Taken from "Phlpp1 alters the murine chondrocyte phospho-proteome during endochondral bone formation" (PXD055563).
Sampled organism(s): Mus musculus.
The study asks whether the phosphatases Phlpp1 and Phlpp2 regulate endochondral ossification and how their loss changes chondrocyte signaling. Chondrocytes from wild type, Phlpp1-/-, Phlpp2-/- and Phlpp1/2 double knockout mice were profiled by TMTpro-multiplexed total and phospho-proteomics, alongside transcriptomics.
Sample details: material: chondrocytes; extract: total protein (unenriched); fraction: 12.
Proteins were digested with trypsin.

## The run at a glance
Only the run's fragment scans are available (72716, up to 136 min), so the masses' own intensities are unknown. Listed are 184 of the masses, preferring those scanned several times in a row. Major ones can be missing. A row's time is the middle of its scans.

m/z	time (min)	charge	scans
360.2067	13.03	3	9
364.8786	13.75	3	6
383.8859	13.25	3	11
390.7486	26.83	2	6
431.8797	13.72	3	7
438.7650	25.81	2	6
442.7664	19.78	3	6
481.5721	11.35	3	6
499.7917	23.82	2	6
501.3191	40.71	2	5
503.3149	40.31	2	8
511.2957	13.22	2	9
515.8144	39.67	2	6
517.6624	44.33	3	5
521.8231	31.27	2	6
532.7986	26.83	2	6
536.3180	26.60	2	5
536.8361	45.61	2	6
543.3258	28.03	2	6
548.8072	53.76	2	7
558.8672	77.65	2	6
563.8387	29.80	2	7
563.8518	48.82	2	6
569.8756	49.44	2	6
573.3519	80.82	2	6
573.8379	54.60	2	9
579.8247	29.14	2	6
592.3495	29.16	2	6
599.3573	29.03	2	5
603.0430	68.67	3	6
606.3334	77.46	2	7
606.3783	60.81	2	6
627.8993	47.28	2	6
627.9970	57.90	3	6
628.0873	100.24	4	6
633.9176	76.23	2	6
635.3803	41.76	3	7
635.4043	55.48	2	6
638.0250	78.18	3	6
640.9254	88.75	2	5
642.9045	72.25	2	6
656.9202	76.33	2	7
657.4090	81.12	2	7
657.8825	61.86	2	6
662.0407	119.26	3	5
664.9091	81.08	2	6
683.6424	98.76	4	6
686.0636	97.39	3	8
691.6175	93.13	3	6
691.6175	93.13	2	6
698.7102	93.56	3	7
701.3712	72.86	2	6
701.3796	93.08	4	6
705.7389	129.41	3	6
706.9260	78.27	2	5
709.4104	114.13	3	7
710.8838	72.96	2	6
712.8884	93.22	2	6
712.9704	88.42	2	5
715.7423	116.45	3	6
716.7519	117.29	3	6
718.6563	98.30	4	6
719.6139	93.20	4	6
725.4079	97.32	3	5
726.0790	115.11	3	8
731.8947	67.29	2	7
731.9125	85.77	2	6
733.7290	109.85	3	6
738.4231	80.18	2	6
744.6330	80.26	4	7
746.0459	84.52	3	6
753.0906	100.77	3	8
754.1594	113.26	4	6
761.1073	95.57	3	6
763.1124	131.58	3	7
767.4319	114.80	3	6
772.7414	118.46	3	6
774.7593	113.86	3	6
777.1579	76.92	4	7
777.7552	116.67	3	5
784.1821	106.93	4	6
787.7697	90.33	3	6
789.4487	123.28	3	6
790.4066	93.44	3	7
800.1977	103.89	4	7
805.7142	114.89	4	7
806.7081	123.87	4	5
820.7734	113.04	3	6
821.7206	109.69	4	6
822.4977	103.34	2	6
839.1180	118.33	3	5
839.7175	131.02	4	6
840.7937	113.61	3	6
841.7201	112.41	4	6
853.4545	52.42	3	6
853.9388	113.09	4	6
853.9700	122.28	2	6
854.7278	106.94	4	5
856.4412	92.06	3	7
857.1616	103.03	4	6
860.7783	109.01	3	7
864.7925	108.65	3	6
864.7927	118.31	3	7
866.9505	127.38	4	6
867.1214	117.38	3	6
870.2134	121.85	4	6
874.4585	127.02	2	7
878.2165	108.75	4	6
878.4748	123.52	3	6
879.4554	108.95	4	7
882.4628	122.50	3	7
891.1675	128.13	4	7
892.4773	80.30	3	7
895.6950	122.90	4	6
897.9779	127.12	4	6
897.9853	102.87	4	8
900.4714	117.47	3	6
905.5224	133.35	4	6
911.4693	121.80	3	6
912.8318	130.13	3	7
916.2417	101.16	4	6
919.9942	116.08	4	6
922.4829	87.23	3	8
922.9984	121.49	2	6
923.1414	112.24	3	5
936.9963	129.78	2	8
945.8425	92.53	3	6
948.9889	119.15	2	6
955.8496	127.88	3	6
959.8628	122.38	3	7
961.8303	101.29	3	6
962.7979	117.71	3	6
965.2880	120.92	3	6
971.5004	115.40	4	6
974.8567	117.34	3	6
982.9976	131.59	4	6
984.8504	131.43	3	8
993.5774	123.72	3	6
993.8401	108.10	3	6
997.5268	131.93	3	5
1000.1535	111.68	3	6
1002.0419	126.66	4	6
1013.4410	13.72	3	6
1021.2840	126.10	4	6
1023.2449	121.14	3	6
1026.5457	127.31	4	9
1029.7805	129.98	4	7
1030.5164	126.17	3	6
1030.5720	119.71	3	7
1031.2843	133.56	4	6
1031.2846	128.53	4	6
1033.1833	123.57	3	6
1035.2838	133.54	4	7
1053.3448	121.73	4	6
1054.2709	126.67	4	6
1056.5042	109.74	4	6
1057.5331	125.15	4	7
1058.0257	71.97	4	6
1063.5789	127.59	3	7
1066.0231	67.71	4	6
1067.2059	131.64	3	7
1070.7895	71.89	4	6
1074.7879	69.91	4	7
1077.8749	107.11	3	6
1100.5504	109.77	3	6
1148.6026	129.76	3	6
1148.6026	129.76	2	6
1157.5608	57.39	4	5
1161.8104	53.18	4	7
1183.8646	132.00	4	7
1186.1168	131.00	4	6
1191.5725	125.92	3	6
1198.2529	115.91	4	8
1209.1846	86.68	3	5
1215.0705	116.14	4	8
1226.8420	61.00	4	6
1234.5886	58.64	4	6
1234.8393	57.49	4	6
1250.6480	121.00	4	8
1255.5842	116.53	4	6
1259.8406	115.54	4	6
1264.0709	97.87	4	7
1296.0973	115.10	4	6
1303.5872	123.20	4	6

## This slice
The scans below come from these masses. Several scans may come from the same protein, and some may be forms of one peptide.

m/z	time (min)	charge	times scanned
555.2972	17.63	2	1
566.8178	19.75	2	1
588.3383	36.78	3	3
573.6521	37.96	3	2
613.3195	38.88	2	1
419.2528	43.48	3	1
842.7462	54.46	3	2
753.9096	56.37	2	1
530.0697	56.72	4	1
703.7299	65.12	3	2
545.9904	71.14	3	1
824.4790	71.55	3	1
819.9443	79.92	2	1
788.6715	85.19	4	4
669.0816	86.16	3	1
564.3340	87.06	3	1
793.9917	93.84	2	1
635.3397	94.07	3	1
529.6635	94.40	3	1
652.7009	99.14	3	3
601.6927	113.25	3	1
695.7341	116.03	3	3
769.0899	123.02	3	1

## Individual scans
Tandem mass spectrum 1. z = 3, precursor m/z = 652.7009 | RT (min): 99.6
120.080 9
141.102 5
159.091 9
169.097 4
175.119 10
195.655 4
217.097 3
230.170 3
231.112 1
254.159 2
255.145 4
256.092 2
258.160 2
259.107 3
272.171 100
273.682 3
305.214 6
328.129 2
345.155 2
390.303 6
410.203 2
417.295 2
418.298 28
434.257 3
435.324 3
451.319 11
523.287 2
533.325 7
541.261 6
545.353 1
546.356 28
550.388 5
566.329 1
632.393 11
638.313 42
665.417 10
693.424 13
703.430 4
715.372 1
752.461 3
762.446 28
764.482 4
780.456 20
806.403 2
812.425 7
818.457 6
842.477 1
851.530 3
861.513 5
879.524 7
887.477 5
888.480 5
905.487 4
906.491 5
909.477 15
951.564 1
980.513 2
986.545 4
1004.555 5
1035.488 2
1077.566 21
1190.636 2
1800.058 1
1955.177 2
Best hit: [TMTpro]-IQFSVPAPPSQLDPR
Assignment confidence: 0.99
Runners-up: none close
From: Protein phosphatase 1 regulatory subunit 1B (Ppp1r1b, Q60829)
Explained peaks: y1 175.119 | y2 272.171 | y6 715.372 | y7 812.425 | y8 909.477 | y9 980.513 | y10 1077.566 | b1 418.298 | b2 546.356 | b3 693.424 | b4 780.456 | b5 879.524 | y2-H2O 254.159 | y2-NH3 255.145 | b4-H2O 762.446 | b5-H2O 861.513 | a1 390.303 | a4 752.461 | a5 851.530 | internal PA-CO 141.102 | internal PA 169.097 | internal PPSQ 410.203 | internal PPSQL 523.287 | internal PSQLD 541.261 | internal PPSQLD 638.313 | F immonium 120.080 | cleaved tag 305.214
Looks chimeric with: [TMTpro]-EVVADSVWVDVK[TMTpro]/3 at m/z 652.04, with y1 451.319 | b2 533.325 | y2 550.388 | b3 632.393 | y3 665.417 | b4 703.430 | y4 764.482 | b5 818.457 | b6 905.487 | b7 1004.555 | b8 1190.636

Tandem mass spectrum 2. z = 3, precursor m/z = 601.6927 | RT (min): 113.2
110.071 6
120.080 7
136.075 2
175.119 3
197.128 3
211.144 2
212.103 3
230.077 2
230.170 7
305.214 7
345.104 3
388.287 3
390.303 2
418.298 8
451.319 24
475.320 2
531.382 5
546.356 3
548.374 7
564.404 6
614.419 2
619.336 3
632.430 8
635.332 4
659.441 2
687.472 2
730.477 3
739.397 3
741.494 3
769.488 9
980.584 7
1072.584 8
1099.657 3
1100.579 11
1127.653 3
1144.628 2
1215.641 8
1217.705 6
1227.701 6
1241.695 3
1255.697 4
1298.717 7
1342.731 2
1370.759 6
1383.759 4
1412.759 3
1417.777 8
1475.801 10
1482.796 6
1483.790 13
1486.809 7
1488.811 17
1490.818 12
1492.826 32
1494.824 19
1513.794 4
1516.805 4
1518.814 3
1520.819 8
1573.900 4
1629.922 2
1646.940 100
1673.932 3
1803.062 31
Best hit: [TMTpro]-GLALALFGGEPK[TMTpro] with a sodium ion in place of a proton (+21.982 Da) (unlocalised)
Assignment confidence: 0.40
Runners-up: none close
From: DNA replication licensing factor MCM2 (Mcm2, P97310), if the peptide is right
Explained peaks: y1 451.319 | y2 548.374 | y8 1144.628 | b2 475.320 | b3 546.356 | b4 659.441 | b5 730.477 | b10 1255.697 | y4-NH3 739.397 | a10 1227.701 | precursor 1803.062 | F immonium 120.080 | cleaved tag 305.214

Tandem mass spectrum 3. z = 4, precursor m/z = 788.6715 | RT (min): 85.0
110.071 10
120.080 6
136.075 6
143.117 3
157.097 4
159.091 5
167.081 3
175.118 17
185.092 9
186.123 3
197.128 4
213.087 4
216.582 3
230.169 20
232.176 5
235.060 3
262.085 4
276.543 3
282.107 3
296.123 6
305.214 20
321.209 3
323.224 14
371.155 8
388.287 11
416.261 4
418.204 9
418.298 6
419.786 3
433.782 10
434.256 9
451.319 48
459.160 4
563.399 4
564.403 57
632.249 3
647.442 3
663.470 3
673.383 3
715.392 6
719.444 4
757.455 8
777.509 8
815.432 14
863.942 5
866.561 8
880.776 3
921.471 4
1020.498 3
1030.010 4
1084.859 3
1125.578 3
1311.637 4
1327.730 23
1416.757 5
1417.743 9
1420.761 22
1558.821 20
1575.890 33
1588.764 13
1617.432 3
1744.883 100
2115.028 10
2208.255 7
Best hit: [TMTpro]-EK[TMTpro]PSYDTEADPSEGLM[Oxidation]NVLK[TMTpro]
Assignment confidence: 0.99
Runners-up: none close
From: Calcyclin-binding protein (Cacybp, Q9CXW3)
Explained peaks: y1 451.319 | y2 564.403 | y3 663.470 | y4 777.509 | b1 434.256 | b2 866.561 | b2++ 433.782 | b7++ 715.392 | b8 1558.821 | b9++ 815.432 | b10 1744.883 | b11++ 921.471 | b14 2115.028 | b10-H2O++ 863.942 | b13-H2O++ 1020.498 | internal PS-CO 157.097 | internal PS-H2O 167.081 | internal PS 185.092 | internal DP 213.087 | internal M[Oxidation]N 262.085 | internal ADPS 371.155 | Y immonium 136.075 | cleaved tag 305.214

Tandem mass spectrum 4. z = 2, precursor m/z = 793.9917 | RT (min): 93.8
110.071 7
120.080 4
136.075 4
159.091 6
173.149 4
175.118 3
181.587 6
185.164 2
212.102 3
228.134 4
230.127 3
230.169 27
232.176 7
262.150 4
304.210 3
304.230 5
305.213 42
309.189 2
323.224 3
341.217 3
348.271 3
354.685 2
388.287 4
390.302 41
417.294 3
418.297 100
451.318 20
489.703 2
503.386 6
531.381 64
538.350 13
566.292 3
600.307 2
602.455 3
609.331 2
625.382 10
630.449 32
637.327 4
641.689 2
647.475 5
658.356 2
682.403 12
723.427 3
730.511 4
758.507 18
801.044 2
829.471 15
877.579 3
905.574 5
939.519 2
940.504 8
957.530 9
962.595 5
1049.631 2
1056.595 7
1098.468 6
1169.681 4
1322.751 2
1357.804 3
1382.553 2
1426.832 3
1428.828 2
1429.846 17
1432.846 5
Best hit: [TMTpro]-LIVQFGSSK[TMTpro]
Assignment confidence: 0.99
Runners-up: none close
From: Tryptophan--tRNA ligase, cytoplasmic (Wars1, P32921)
Explained peaks: y1 451.318 | y2 538.350 | y3 625.382 | y4 682.403 | y5 829.471 | y6 957.530 | y7 1056.595 | y8 1169.681 | b1 418.297 | b2 531.381 | b3 630.449 | b4 758.507 | b5 905.574 | b6 962.595 | b7 1049.631 | y6-H2O 939.519 | y6-NH3 940.504 | a1 390.302 | a2 503.386 | a3 602.455 | a4 730.511 | a5 877.579 | internal VQ 228.134 | internal IVQ 341.217 | F immonium 120.080 | cleaved tag 305.213

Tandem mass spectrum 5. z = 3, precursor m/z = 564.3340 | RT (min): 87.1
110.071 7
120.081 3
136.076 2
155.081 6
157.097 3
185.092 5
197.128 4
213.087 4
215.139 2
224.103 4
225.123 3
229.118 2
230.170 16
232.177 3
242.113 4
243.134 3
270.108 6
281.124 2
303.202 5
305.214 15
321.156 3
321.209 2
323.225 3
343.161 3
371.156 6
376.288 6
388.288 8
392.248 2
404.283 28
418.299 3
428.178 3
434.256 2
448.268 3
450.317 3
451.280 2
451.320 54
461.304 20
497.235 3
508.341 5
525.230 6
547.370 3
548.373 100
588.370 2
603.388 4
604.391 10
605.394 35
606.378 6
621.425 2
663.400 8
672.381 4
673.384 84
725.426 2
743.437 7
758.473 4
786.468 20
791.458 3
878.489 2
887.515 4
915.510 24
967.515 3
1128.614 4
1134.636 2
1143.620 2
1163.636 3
Best hit: [TMTpro]-VGPDLELDPK[TMTpro]
Assignment confidence: 0.99
Runners-up: none close
From: 182 kDa tankyrase-1-binding protein (Tnks1bp1, P58871)
Explained peaks: y1 451.320 | y2 548.373 | y3 663.400 | b1 404.283 | b2 461.304 | b4 673.384 | b5 786.468 | b6 915.510 | b8 1143.620 | y4-H2O 758.473 | y5-H2O 887.515 | a1 376.288 | internal GP 155.081 | internal PD-CO 185.092 | internal PD 213.087 | internal LE-CO 215.139 | internal LE-H2O 225.123 | internal DL 229.118 | internal LE 243.134 | internal GPD 270.108 | cleaved tag 305.214

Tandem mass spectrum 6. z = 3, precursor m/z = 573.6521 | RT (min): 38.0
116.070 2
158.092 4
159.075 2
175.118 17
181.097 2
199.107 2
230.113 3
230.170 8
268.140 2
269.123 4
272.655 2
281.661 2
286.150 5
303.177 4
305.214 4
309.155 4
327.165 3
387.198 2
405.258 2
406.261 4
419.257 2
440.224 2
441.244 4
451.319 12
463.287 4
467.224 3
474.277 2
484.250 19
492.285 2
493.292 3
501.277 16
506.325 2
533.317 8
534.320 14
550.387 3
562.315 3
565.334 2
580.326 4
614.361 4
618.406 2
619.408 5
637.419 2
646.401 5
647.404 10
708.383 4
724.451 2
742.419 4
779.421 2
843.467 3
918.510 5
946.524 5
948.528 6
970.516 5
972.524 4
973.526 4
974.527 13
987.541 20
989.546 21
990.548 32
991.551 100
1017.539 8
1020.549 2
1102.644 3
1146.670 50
Best hit: [TMTpro]-STSQASESSVK[TMTpro]
Assignment confidence: 0.90
Runners-up: none close
From: CDKN2A-interacting protein (Cdkn2aip, Q8BI72)
Explained peaks: y1 451.319 | y2 550.387 | y3 637.419 | y4 724.451 | b2 493.292 | b3 580.326 | b4 708.383 | b5 779.421 | y3-H2O 619.408 | b3-H2O 562.315 | cleaved tag 305.214
Looks chimeric with: [TMTpro]-TQIPTQR/2 at m/z 574.34, with y1 175.118 | y2 303.177 | y4 501.277 | b2 534.320 | y5 614.361 | b3 647.404 | y6 742.419

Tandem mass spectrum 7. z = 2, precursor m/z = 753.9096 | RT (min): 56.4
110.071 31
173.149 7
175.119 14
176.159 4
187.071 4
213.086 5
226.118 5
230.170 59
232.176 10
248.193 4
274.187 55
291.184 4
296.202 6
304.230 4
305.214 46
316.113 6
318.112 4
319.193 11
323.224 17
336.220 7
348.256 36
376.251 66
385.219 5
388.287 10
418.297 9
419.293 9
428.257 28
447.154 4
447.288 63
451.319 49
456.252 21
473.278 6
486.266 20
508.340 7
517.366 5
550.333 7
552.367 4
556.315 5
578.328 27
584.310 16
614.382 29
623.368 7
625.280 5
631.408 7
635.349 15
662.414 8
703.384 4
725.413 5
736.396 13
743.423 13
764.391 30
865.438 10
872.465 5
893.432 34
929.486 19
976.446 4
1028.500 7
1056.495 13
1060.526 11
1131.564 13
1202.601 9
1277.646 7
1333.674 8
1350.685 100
Best hit: [TMTpro]-AAMGEEYK[TMTpro]
Assignment confidence: 0.99
Runners-up: none close
From: Tryptophan--tRNA ligase, cytoplasmic (Wars1, P32921)
Explained peaks: y1 451.319 | y2 614.382 | y3 743.423 | y4 872.465 | y5 929.486 | y6 1060.526 | y7 1131.564 | b1 376.251 | b2 447.288 | b3 578.328 | b4 635.349 | b5 764.391 | b6 893.432 | b7 1056.495 | y3-H2O 725.413 | a1 348.256 | a2 419.293 | a3 550.333 | a5 736.396 | a6 865.438 | a7 1028.500 | internal GE 187.071 | internal GEE 316.113 | internal MGE 318.112 | internal MGEE 447.154 | cleaved tag 305.214

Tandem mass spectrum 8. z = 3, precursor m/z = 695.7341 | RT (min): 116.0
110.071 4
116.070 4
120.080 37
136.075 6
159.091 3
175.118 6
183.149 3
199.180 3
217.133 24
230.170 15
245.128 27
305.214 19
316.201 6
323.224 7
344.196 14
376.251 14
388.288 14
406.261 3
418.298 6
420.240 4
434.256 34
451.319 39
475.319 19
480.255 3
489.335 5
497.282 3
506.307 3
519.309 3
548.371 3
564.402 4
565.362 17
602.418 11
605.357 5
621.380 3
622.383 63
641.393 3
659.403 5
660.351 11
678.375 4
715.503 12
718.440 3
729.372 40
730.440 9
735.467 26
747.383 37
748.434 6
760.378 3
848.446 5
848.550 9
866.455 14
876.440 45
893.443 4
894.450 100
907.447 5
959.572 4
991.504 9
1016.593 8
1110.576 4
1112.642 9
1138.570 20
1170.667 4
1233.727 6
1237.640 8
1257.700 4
Best hit: [TMTpro]-EPESFPFVILGNK[TMTpro]
Assignment confidence: 0.99
Runners-up: none close
From: Ras-related protein Rab-9A (Rab9a, Q9R0M6)
Explained peaks: y1 451.319 | y2 565.362 | y3 622.383 | y4 735.467 | y5 848.550 | b1 434.256 | b3 660.351 | b4 747.383 | b5 894.450 | b6 991.504 | b7 1138.570 | b8 1237.640 | y3-NH3 605.357 | y4-NH3 718.440 | b4-H2O 729.372 | b5-H2O 876.440 | a1 406.261 | a5 866.455 | a7 1110.576 | internal FP-CO 217.133 | internal FP 245.128 | internal PFV 344.196 | F immonium 120.080 | cleaved tag 305.214

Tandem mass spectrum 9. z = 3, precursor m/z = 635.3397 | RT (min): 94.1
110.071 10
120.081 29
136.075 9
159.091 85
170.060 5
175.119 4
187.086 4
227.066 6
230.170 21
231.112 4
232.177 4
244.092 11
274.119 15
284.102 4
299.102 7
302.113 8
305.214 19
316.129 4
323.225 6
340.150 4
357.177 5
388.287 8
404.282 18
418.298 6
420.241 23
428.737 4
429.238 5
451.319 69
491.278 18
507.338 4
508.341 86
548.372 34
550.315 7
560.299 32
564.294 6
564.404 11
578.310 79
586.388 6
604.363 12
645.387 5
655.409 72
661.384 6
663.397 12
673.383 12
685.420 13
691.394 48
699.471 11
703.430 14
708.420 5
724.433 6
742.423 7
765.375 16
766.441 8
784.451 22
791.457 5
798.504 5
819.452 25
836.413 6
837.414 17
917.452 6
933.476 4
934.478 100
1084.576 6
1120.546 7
Best hit: [TMTpro]-DASLQDWEFGK[TMTpro]
Assignment confidence: 0.99
Runners-up: none close
From: 182 kDa tankyrase-1-binding protein (Tnks1bp1, P58871)
Explained peaks: y1 451.319 | y2 508.341 | y3 655.409 | y4 784.451 | b1 420.241 | b2 491.278 | b3 578.310 | b4 691.394 | b5 819.452 | b6 934.478 | y4-H2O 766.441 | b3-H2O 560.299 | b4-H2O 673.383 | b6-NH3 917.452 | a3 550.315 | a4 663.397 | a5 791.457 | internal QD 244.092 | internal DW-CO 274.119 | internal DW 302.113 | internal WE 316.129 | internal LQD 357.177 | F immonium 120.081 | W immonium 159.091 | cleaved tag 305.214

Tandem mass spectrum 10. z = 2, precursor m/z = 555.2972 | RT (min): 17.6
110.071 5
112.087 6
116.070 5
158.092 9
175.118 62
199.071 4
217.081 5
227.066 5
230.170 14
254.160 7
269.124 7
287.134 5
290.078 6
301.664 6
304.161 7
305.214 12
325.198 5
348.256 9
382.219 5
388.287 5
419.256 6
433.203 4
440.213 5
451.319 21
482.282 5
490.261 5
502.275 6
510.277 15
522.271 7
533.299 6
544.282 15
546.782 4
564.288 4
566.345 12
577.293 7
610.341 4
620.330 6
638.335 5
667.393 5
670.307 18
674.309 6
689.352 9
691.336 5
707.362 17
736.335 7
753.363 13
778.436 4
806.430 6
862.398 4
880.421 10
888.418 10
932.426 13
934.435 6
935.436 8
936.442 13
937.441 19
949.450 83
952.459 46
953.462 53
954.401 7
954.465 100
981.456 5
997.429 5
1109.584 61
Best hit: [TMTpro]-NNSSVER
Assignment confidence: 0.99
Runners-up: none close
From: CDKN2A-interacting protein (Cdkn2aip, Q8BI72)
Explained peaks: y1 175.118 | y2 304.161 | y4 490.261 | y5 577.293 | y6 691.336 | b1 419.256 | b2 533.299 | b3 620.330 | b4 707.362 | b5 806.430 | y1-NH3 158.092 | y2-NH3 287.134 | y6-NH3 674.309 | b4-H2O 689.352 | a5 778.436 | precursor-NH3++ 546.782 | precursor 1109.584 | R-NH3 immonium 112.087 | cleaved tag 305.214

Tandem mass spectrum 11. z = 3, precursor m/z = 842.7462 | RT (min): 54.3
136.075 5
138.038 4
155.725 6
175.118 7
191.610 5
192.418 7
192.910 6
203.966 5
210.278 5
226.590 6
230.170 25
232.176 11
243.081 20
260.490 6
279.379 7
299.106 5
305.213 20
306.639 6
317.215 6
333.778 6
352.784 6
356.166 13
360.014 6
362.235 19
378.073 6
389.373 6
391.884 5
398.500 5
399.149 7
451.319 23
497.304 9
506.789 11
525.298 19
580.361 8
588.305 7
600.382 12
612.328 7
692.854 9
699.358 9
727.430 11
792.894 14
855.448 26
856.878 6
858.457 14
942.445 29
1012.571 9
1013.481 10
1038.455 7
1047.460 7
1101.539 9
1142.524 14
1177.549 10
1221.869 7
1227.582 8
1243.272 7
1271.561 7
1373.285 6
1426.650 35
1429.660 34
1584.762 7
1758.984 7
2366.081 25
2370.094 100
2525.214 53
Best hit: [TMTpro]-GYSSQDAEEQDREFEK[TMTpro]
Assignment confidence: 0.99
Runners-up: none close
From: 182 kDa tankyrase-1-binding protein (Tnks1bp1, P58871)
Explained peaks: y1 451.319 | y2 580.361 | y3 727.430 | y5 1012.571 | y5++ 506.789 | y8++ 692.854 | y10 1584.762 | y10++ 792.894 | b1 362.235 | b2 525.298 | b3 612.328 | b4 699.358 | b6 942.445 | b7 1013.481 | b8 1142.524 | b9 1271.561 | b15++ 1038.455 | a2 497.304 | Y immonium 136.075 | cleaved tag 305.213

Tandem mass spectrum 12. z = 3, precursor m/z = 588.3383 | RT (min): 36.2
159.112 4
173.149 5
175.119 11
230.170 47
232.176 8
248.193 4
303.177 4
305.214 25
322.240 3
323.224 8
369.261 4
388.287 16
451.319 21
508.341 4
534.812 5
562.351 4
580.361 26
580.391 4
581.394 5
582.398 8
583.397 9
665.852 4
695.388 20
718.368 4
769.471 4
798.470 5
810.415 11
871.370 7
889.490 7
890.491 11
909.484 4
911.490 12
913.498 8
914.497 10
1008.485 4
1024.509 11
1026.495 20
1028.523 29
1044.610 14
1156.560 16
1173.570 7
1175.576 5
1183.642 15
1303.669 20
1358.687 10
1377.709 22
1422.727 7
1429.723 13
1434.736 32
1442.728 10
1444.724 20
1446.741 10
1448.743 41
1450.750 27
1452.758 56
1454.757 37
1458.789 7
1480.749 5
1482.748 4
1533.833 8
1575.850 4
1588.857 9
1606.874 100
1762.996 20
Best hit: [TMTpro]-K[TMTpro]SEDDEK[TMTpro]
Assignment confidence: 0.90
Runners-up: none close
From: SAP domain-containing ribonucleoprotein (Sarnp, Q9D1J3)
Explained peaks: y1 451.319 | y2 580.361 | y3 695.388 | y4 810.415 | y6 1026.495 | b1++ 369.261 | b4++ 534.812 | b5 1183.642 | y2-H2O 562.351 | y6-H2O 1008.485 | precursor 1762.996 | cleaved tag 305.214

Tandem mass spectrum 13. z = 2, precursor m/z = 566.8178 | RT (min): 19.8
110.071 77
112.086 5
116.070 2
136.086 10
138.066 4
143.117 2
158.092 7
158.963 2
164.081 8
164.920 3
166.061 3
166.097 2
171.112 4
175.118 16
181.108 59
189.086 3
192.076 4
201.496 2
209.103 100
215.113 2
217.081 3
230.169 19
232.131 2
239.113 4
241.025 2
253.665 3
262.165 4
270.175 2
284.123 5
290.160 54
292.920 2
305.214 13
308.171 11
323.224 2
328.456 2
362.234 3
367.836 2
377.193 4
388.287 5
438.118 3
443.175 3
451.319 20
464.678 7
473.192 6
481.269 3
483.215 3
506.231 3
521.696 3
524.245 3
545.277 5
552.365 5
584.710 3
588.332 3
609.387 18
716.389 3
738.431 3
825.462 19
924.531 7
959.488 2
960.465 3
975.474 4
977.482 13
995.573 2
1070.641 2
Best hit: HAVSEGTK[TMTpro]
Assignment confidence: 0.99
Runners-up: none close
From: Histone H2B type 1-C/E/G (H2bc4, Q6ZWY9) (or a close relative)
Explained peaks: y1 451.319 | y2 552.365 | y3 609.387 | y4 738.431 | y5 825.462 | y6 924.531 | y7 995.573 | b2 209.103 | b3 308.171 | b5 524.245 | b3-H2O 290.160 | b4-H2O 377.193 | b5-H2O 506.231 | a2 181.108 | internal AV-CO 143.117 | internal AV 171.112 | internal SE-CO 189.086 | internal SE 217.081 | H immonium 110.071 | cleaved tag 305.214

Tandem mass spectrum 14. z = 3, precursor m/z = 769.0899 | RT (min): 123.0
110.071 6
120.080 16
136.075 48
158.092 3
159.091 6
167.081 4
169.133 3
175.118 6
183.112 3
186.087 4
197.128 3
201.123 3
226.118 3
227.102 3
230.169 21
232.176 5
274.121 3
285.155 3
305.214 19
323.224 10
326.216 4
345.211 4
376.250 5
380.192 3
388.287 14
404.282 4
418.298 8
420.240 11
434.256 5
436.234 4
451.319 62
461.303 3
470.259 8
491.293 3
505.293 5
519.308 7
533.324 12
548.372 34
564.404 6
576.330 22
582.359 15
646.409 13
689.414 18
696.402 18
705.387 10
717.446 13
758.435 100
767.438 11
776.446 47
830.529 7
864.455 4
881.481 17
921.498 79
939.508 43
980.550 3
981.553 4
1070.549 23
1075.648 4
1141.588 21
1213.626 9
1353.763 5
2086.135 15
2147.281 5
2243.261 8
Best hit: [TMTpro]-EAALSYMAALVNANMK[TMTpro]
Assignment confidence: 0.99
Runners-up: none close
From: Ubiquitin conjugation factor E4 B (Ube4b, Q9ES00)
Explained peaks: y1 451.319 | y2 582.359 | y3 696.402 | y4 767.438 | y5 881.481 | y6 980.550 | b1 434.256 | b2 505.293 | b3 576.330 | b4 689.414 | b5 776.446 | b6 939.508 | b7 1070.549 | b8 1141.588 | y5-NH3 864.455 | b5-H2O 758.435 | b6-H2O 921.498 | internal NA-CO 158.092 | internal LS-H2O 183.112 | internal NA 186.087 | internal LS 201.123 | internal MAA 274.121 | internal VNA 285.155 | Y immonium 136.075 | cleaved tag 305.214 | y6 M+1 981.553

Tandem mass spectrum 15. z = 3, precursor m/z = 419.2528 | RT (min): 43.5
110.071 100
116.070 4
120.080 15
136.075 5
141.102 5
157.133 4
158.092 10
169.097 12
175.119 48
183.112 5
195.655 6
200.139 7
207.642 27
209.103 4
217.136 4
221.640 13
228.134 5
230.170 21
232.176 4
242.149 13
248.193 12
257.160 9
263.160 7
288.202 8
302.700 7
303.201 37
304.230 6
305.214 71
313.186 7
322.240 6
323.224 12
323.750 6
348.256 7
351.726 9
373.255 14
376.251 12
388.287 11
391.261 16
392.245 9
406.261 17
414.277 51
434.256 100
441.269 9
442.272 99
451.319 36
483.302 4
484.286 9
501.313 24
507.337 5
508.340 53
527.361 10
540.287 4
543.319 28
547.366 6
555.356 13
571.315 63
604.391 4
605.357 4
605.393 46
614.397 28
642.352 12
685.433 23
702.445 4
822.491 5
Best hit: [TMTpro]-EHALQVVR
Assignment confidence: 0.99
Runners-up: none close
From: Dolichyl pyrophosphate Man9GlcNAc2 alpha-1,3-glucosyltransferase (Alg6, Q3TAE8)
Explained peaks: y1 175.119 | y3 373.255 | y4 501.313 | y5 614.397 | y6 685.433 | y7 822.491 | b1 434.256 | b2 571.315 | b3 642.352 | y1-NH3 158.092 | y2-NH3 257.160 | y4-H2O 483.302 | y4-NH3 484.286 | a1 406.261 | a2 543.319 | internal ALQ 313.186 | H immonium 110.071 | cleaved tag 305.214

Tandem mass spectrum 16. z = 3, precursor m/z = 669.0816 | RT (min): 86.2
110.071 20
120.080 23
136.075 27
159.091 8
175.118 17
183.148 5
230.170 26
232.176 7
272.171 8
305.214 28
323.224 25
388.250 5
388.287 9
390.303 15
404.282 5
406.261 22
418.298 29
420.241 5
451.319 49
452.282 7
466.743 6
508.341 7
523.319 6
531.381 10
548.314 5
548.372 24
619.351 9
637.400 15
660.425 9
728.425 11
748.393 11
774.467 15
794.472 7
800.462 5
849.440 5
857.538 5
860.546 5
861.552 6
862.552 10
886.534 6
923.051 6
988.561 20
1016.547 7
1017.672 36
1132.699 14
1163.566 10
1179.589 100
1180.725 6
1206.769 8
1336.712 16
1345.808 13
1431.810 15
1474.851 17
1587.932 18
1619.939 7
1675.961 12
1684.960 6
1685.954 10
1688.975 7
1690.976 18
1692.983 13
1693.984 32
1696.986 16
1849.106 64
Best hit: [TMTpro]-IIENVDVITRPK[TMTpro]
Assignment confidence: 0.99
Runners-up: none close
From: Actin-related protein 8 (Actr8, Q8R2S9)
Explained peaks: y1 451.319 | y2 548.372 | y6 1017.672 | y7 1132.699 | y9 1345.808 | y10 1474.851 | y11 1587.932 | y11++ 794.472 | b1 418.298 | b2 531.381 | b3 660.425 | b4 774.467 | b6 988.561 | a1 390.303 | cleaved tag 305.214

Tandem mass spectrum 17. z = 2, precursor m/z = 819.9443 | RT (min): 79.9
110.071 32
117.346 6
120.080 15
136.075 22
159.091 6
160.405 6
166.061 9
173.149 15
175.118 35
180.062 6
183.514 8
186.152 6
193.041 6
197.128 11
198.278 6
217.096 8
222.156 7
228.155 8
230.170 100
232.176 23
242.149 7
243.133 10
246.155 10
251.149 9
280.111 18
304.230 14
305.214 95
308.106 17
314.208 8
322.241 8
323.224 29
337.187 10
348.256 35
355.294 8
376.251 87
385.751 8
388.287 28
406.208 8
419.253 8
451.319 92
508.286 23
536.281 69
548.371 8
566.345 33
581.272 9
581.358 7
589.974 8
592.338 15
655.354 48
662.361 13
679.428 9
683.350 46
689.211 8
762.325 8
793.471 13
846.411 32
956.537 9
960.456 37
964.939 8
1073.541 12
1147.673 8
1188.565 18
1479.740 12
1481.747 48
Best hit: [TMTpro]-AC[Carbamidomethyl]FYNLDK[TMTpro]
Assignment confidence: 0.99
Runners-up: none close
From: Splicing factor 45 (Rbm17, Q8JZX4)
Explained peaks: y1 451.319 | y2 566.345 | y3 679.428 | y4 793.471 | y5 956.537 | b1 376.251 | b2 536.281 | b3 683.350 | b4 846.411 | b5 960.456 | b6 1073.541 | b7 1188.565 | a1 348.256 | a2 508.286 | a3 655.354 | internal C[Carbamidomethyl]F-CO 280.111 | internal C[Carbamidomethyl]F 308.106 | F immonium 120.080 | Y immonium 136.075 | cleaved tag 305.214

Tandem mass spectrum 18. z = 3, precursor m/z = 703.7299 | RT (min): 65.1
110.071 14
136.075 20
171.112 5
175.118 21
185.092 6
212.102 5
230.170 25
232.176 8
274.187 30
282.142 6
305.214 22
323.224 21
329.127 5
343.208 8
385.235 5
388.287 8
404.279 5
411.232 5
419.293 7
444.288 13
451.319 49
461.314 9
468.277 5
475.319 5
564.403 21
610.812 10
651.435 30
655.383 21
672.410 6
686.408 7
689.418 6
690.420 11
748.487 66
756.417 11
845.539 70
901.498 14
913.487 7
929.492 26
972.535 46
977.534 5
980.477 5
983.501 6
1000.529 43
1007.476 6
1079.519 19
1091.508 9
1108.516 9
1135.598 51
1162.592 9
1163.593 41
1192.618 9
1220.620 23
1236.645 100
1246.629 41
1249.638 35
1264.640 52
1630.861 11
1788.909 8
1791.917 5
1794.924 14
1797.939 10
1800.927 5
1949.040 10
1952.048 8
Best hit: [TMTpro]-RPNPC[Carbamidomethyl]AYTPPSLK[TMTpro]
Assignment confidence: 0.99
Runners-up: none close
From: Protein phosphatase 1 regulatory subunit 1B (Ppp1r1b, Q60829)
Explained peaks: y1 451.319 | y2 564.403 | y3 651.435 | y4 748.487 | y5 845.539 | b1 461.314 | b3 672.410 | b4++ 385.235 | b5 929.492 | b6 1000.529 | b7 1163.593 | b8 1264.640 | y12-H2O 1630.861 | b3-NH3 655.383 | b6-NH3 983.501 | b8-H2O 1246.629 | a5 901.498 | a6 972.535 | a7 1135.598 | a8 1236.645 | internal PS 185.092 | internal PN 212.102 | internal PPS 282.142 | internal PC[Carbamidomethyl]A 329.127 | Y immonium 136.075 | cleaved tag 305.214

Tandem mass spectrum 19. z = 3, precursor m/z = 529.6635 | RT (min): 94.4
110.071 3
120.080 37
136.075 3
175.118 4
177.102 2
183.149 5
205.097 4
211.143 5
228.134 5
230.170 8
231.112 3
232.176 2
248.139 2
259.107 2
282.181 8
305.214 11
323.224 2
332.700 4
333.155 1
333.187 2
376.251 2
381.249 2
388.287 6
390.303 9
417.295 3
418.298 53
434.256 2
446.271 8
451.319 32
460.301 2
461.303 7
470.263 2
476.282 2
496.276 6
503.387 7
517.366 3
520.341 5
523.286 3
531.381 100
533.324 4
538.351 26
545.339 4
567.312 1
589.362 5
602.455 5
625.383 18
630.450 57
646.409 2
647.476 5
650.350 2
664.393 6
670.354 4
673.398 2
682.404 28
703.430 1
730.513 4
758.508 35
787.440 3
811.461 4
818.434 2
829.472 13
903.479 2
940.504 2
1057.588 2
The same neutral mass as scan 4, in a different charge state. Shared peaks include scan 4's b2, b3, b4, y1, y2, y3, y4 and y5.
Best hit: [TMTpro]-LIVQFGSSK[TMTpro]
Assignment confidence: 0.99
Runners-up: none close
From: Tryptophan--tRNA ligase, cytoplasmic (Wars1, P32921)
Explained peaks: y1 451.319 | y2 538.351 | y3 625.383 | y4 682.404 | y5 829.472 | b1 418.298 | b2 531.381 | b3 630.450 | b4 758.508 | y2-H2O 520.341 | y4-H2O 664.393 | y4-H2O++ 332.700 | y5-H2O 811.461 | y6-NH3 940.504 | y6-H2O++ 470.263 | a1 390.303 | a2 503.387 | a3 602.455 | a4 730.513 | internal FG-CO 177.102 | internal FG 205.097 | internal VQ 228.134 | internal QFG 333.155 | F immonium 120.080 | cleaved tag 305.214

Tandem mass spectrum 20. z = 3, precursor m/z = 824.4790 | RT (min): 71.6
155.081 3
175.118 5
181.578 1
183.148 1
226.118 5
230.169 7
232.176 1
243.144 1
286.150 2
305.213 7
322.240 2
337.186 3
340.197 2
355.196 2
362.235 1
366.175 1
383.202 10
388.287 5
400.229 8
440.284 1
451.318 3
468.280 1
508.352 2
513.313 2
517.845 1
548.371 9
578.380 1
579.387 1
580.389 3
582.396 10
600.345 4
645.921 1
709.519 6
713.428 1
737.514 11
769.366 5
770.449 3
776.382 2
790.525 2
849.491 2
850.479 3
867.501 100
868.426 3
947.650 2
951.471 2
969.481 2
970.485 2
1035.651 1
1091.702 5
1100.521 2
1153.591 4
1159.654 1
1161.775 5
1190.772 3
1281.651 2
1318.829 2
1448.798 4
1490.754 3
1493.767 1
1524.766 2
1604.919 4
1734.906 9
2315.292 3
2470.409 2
Best hit: [TMTpro]-K[TMTpro]PISGVQGNDPGISLPQR
Assignment confidence: 0.99
Runners-up: none close
From: 182 kDa tankyrase-1-binding protein (Tnks1bp1, P58871)
Explained peaks: y1 175.118 | y3 400.229 | y4 513.313 | y5 600.345 | y6 713.428 | y7 770.449 | y8 867.501 | y11 1153.591 | y12 1281.651 | y15 1524.766 | y17 1734.906 | b1 737.514 | b3 947.650 | b4++ 517.845 | b5 1091.702 | b6 1190.772 | b7 1318.829 | b10 1604.919 | y2-NH3 286.150 | y3-NH3 383.202 | y8-H2O 849.491 | y8-NH3 850.479 | a1 709.519 | internal PG 155.081 | internal PQ 226.118 | internal PISG 355.196 | internal PGISL 468.280 | cleaved tag 305.213

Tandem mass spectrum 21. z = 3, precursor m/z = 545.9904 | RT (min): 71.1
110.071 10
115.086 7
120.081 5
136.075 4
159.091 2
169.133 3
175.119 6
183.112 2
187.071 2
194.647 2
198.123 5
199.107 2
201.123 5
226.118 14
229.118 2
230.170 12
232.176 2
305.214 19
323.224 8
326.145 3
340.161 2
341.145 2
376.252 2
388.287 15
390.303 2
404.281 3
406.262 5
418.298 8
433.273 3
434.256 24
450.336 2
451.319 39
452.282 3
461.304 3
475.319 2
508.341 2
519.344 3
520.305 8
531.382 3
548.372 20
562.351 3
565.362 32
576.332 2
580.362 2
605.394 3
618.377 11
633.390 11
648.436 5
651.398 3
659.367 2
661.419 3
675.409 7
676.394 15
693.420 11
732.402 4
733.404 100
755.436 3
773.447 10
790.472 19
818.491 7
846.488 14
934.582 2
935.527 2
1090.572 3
Best hit: [TMTpro]-ELADLPQNK[TMTpro]
Assignment confidence: 0.99
Runners-up: none close
From: CDKN2A-interacting protein (Cdkn2aip, Q8BI72)
Explained peaks: y1 451.319 | y2 565.362 | y3 693.420 | y4 790.472 | y5++ 452.282 | b1 434.256 | b3 618.377 | b4 733.404 | b5 846.488 | y3-H2O 675.409 | y3-NH3 676.394 | y4-NH3 773.447 | a1 406.262 | a2 519.344 | a5 818.491 | internal AD 187.071 | internal PQ-CO 198.123 | internal DL-CO 201.123 | internal PQ 226.118 | internal DL 229.118 | internal PQN 340.161 | cleaved tag 305.214

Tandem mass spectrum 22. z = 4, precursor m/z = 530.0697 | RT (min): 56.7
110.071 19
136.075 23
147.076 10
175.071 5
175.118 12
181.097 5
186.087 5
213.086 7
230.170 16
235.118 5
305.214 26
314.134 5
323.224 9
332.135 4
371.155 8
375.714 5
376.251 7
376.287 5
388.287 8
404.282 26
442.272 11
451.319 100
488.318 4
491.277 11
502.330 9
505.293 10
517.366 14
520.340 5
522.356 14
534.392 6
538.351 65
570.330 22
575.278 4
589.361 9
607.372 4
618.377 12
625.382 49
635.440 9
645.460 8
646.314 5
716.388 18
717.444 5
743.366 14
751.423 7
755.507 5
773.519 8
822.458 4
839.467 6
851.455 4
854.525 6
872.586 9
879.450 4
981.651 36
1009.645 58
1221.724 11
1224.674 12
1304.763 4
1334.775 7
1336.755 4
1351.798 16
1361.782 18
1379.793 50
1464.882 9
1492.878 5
Best hit: VLK[TMTpro]QVHPDTGISSK[TMTpro]
Assignment confidence: 0.99
Runners-up: none close
From: Histone H2B type 1-C/E/G (H2bc4, Q6ZWY9) (or a close relative)
Explained peaks: y1 451.319 | y2 538.351 | y3 625.382 | b3 645.460 | b4 773.519 | b5 872.586 | b6 1009.645 | b8 1221.724 | b10 1379.793 | b11 1492.878 | y2-H2O 520.340 | y3-H2O 607.372 | b4-H2O 755.507 | b9-H2O 1304.763 | b10-H2O 1361.782 | a6 981.651 | a10 1351.798 | a11 1464.882 | internal SS-CO 147.076 | internal SS 175.071 | internal PD 213.086 | internal HP 235.118 | internal PDT 314.134 | internal PDTG 371.155 | H immonium 110.071 | cleaved tag 305.214

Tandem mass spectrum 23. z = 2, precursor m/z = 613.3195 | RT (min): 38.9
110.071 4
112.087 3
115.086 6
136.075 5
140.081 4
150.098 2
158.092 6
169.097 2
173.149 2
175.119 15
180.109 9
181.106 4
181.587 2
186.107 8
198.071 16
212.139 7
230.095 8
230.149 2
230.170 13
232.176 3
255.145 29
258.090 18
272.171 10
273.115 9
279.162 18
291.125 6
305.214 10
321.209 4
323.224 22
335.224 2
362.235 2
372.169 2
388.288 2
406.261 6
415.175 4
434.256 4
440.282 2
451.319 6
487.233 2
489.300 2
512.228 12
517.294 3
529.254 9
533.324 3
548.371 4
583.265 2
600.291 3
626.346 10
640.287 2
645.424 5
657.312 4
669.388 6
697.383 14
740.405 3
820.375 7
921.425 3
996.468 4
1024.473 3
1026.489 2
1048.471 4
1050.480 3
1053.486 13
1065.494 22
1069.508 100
Best hit: [TMTpro]-TYGAPC[Carbamidomethyl]PR
Assignment confidence: 0.99
Runners-up: none close
From: 182 kDa tankyrase-1-binding protein (Tnks1bp1, P58871)
Explained peaks: y1 175.119 | y2 272.171 | y4 529.254 | y5 600.291 | y6 657.312 | y7 820.375 | b1 406.261 | b3 626.346 | b4 697.383 | y1-NH3 158.092 | y2-NH3 255.145 | y3-NH3 415.175 | y4-NH3 512.228 | y5-NH3 583.265 | y6-NH3 640.287 | a4 669.388 | R-NH3 immonium 112.087 | Y immonium 136.075 | cleaved tag 305.214

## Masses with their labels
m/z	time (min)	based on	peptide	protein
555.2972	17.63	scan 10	[TMTpro]-NNSSVER	Cdkn2aip
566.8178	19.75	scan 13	HAVSEGTK[TMTpro]	H2bc4 (or a close relative)
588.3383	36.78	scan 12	[TMTpro]-K[TMTpro]SEDDEK[TMTpro]	Sarnp
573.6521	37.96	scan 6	[TMTpro]-STSQASESSVK[TMTpro]	Cdkn2aip
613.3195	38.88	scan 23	[TMTpro]-TYGAPC[Carbamidomethyl]PR	Tnks1bp1
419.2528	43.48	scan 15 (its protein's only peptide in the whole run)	[TMTpro]-EHALQVVR	Alg6 (rests on one peptide)
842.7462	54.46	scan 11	[TMTpro]-GYSSQDAEEQDREFEK[TMTpro]	Tnks1bp1
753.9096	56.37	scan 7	[TMTpro]-AAMGEEYK[TMTpro]	Wars1
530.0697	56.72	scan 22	VLK[TMTpro]QVHPDTGISSK[TMTpro]	H2bc4 (or a close relative)
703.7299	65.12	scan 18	[TMTpro]-RPNPC[Carbamidomethyl]AYTPPSLK[TMTpro]	Ppp1r1b
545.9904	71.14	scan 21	[TMTpro]-ELADLPQNK[TMTpro]	Cdkn2aip
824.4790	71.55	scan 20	[TMTpro]-K[TMTpro]PISGVQGNDPGISLPQR	Tnks1bp1
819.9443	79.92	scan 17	[TMTpro]-AC[Carbamidomethyl]FYNLDK[TMTpro]	Rbm17
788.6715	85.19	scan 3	[TMTpro]-EK[TMTpro]PSYDTEADPSEGLM[Oxidation]NVLK[TMTpro]	Cacybp
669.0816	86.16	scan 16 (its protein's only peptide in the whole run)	[TMTpro]-IIENVDVITRPK[TMTpro]	Actr8 (rests on one peptide)
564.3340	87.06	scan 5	[TMTpro]-VGPDLELDPK[TMTpro]	Tnks1bp1
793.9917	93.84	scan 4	[TMTpro]-LIVQFGSSK[TMTpro]	Wars1
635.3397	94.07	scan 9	[TMTpro]-DASLQDWEFGK[TMTpro]	Tnks1bp1
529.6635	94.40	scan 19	[TMTpro]-LIVQFGSSK[TMTpro]	Wars1
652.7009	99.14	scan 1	[TMTpro]-IQFSVPAPPSQLDPR	Ppp1r1b
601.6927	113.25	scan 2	[TMTpro]-GLALALFGGEPK[TMTpro] with a sodium ion in place of a proton (+21.982 Da) (unlocalised) (only a guess)	Mcm2, if the peptide is right
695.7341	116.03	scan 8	[TMTpro]-EPESFPFVILGNK[TMTpro]	Rab9a
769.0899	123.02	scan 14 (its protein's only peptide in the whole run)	[TMTpro]-EAALSYMAALVNANMK[TMTpro]	Ube4b (rests on one peptide)

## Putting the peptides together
- Scans 1 and 18: 2 peptides of Protein phosphatase 1 regulatory subunit 1B (Ppp1r1b, Q60829). These scans cover residues 9-23 and 68-80 of its 194 residues.
- Scans 4, 7 and 19: 2 peptides of Tryptophan--tRNA ligase, cytoplasmic (Wars1, P32921). These scans cover residues 56-63 and 107-115 of its 481 residues.
- Scans 5, 9, 11, 20 and 23: 5 peptides of 182 kDa tankyrase-1-binding protein (Tnks1bp1, P58871). These scans cover residues 201-208, 542-559, 874-884, 909-924 and 1360-1369 of its 1720 residues.
- Scans 6, 10 and 21: 3 peptides of CDKN2A-interacting protein (Cdkn2aip, Q8BI72). These scans cover residues 143-149, 395-405 and 470-478 of its 563 residues.
- Scans 13 and 22: 2 peptides of Histone H2B type 1-C/E/G (H2bc4, Q6ZWY9). These scans cover residues 45-58 and 110-117 of its 126 residues. Each could also come from a close relative.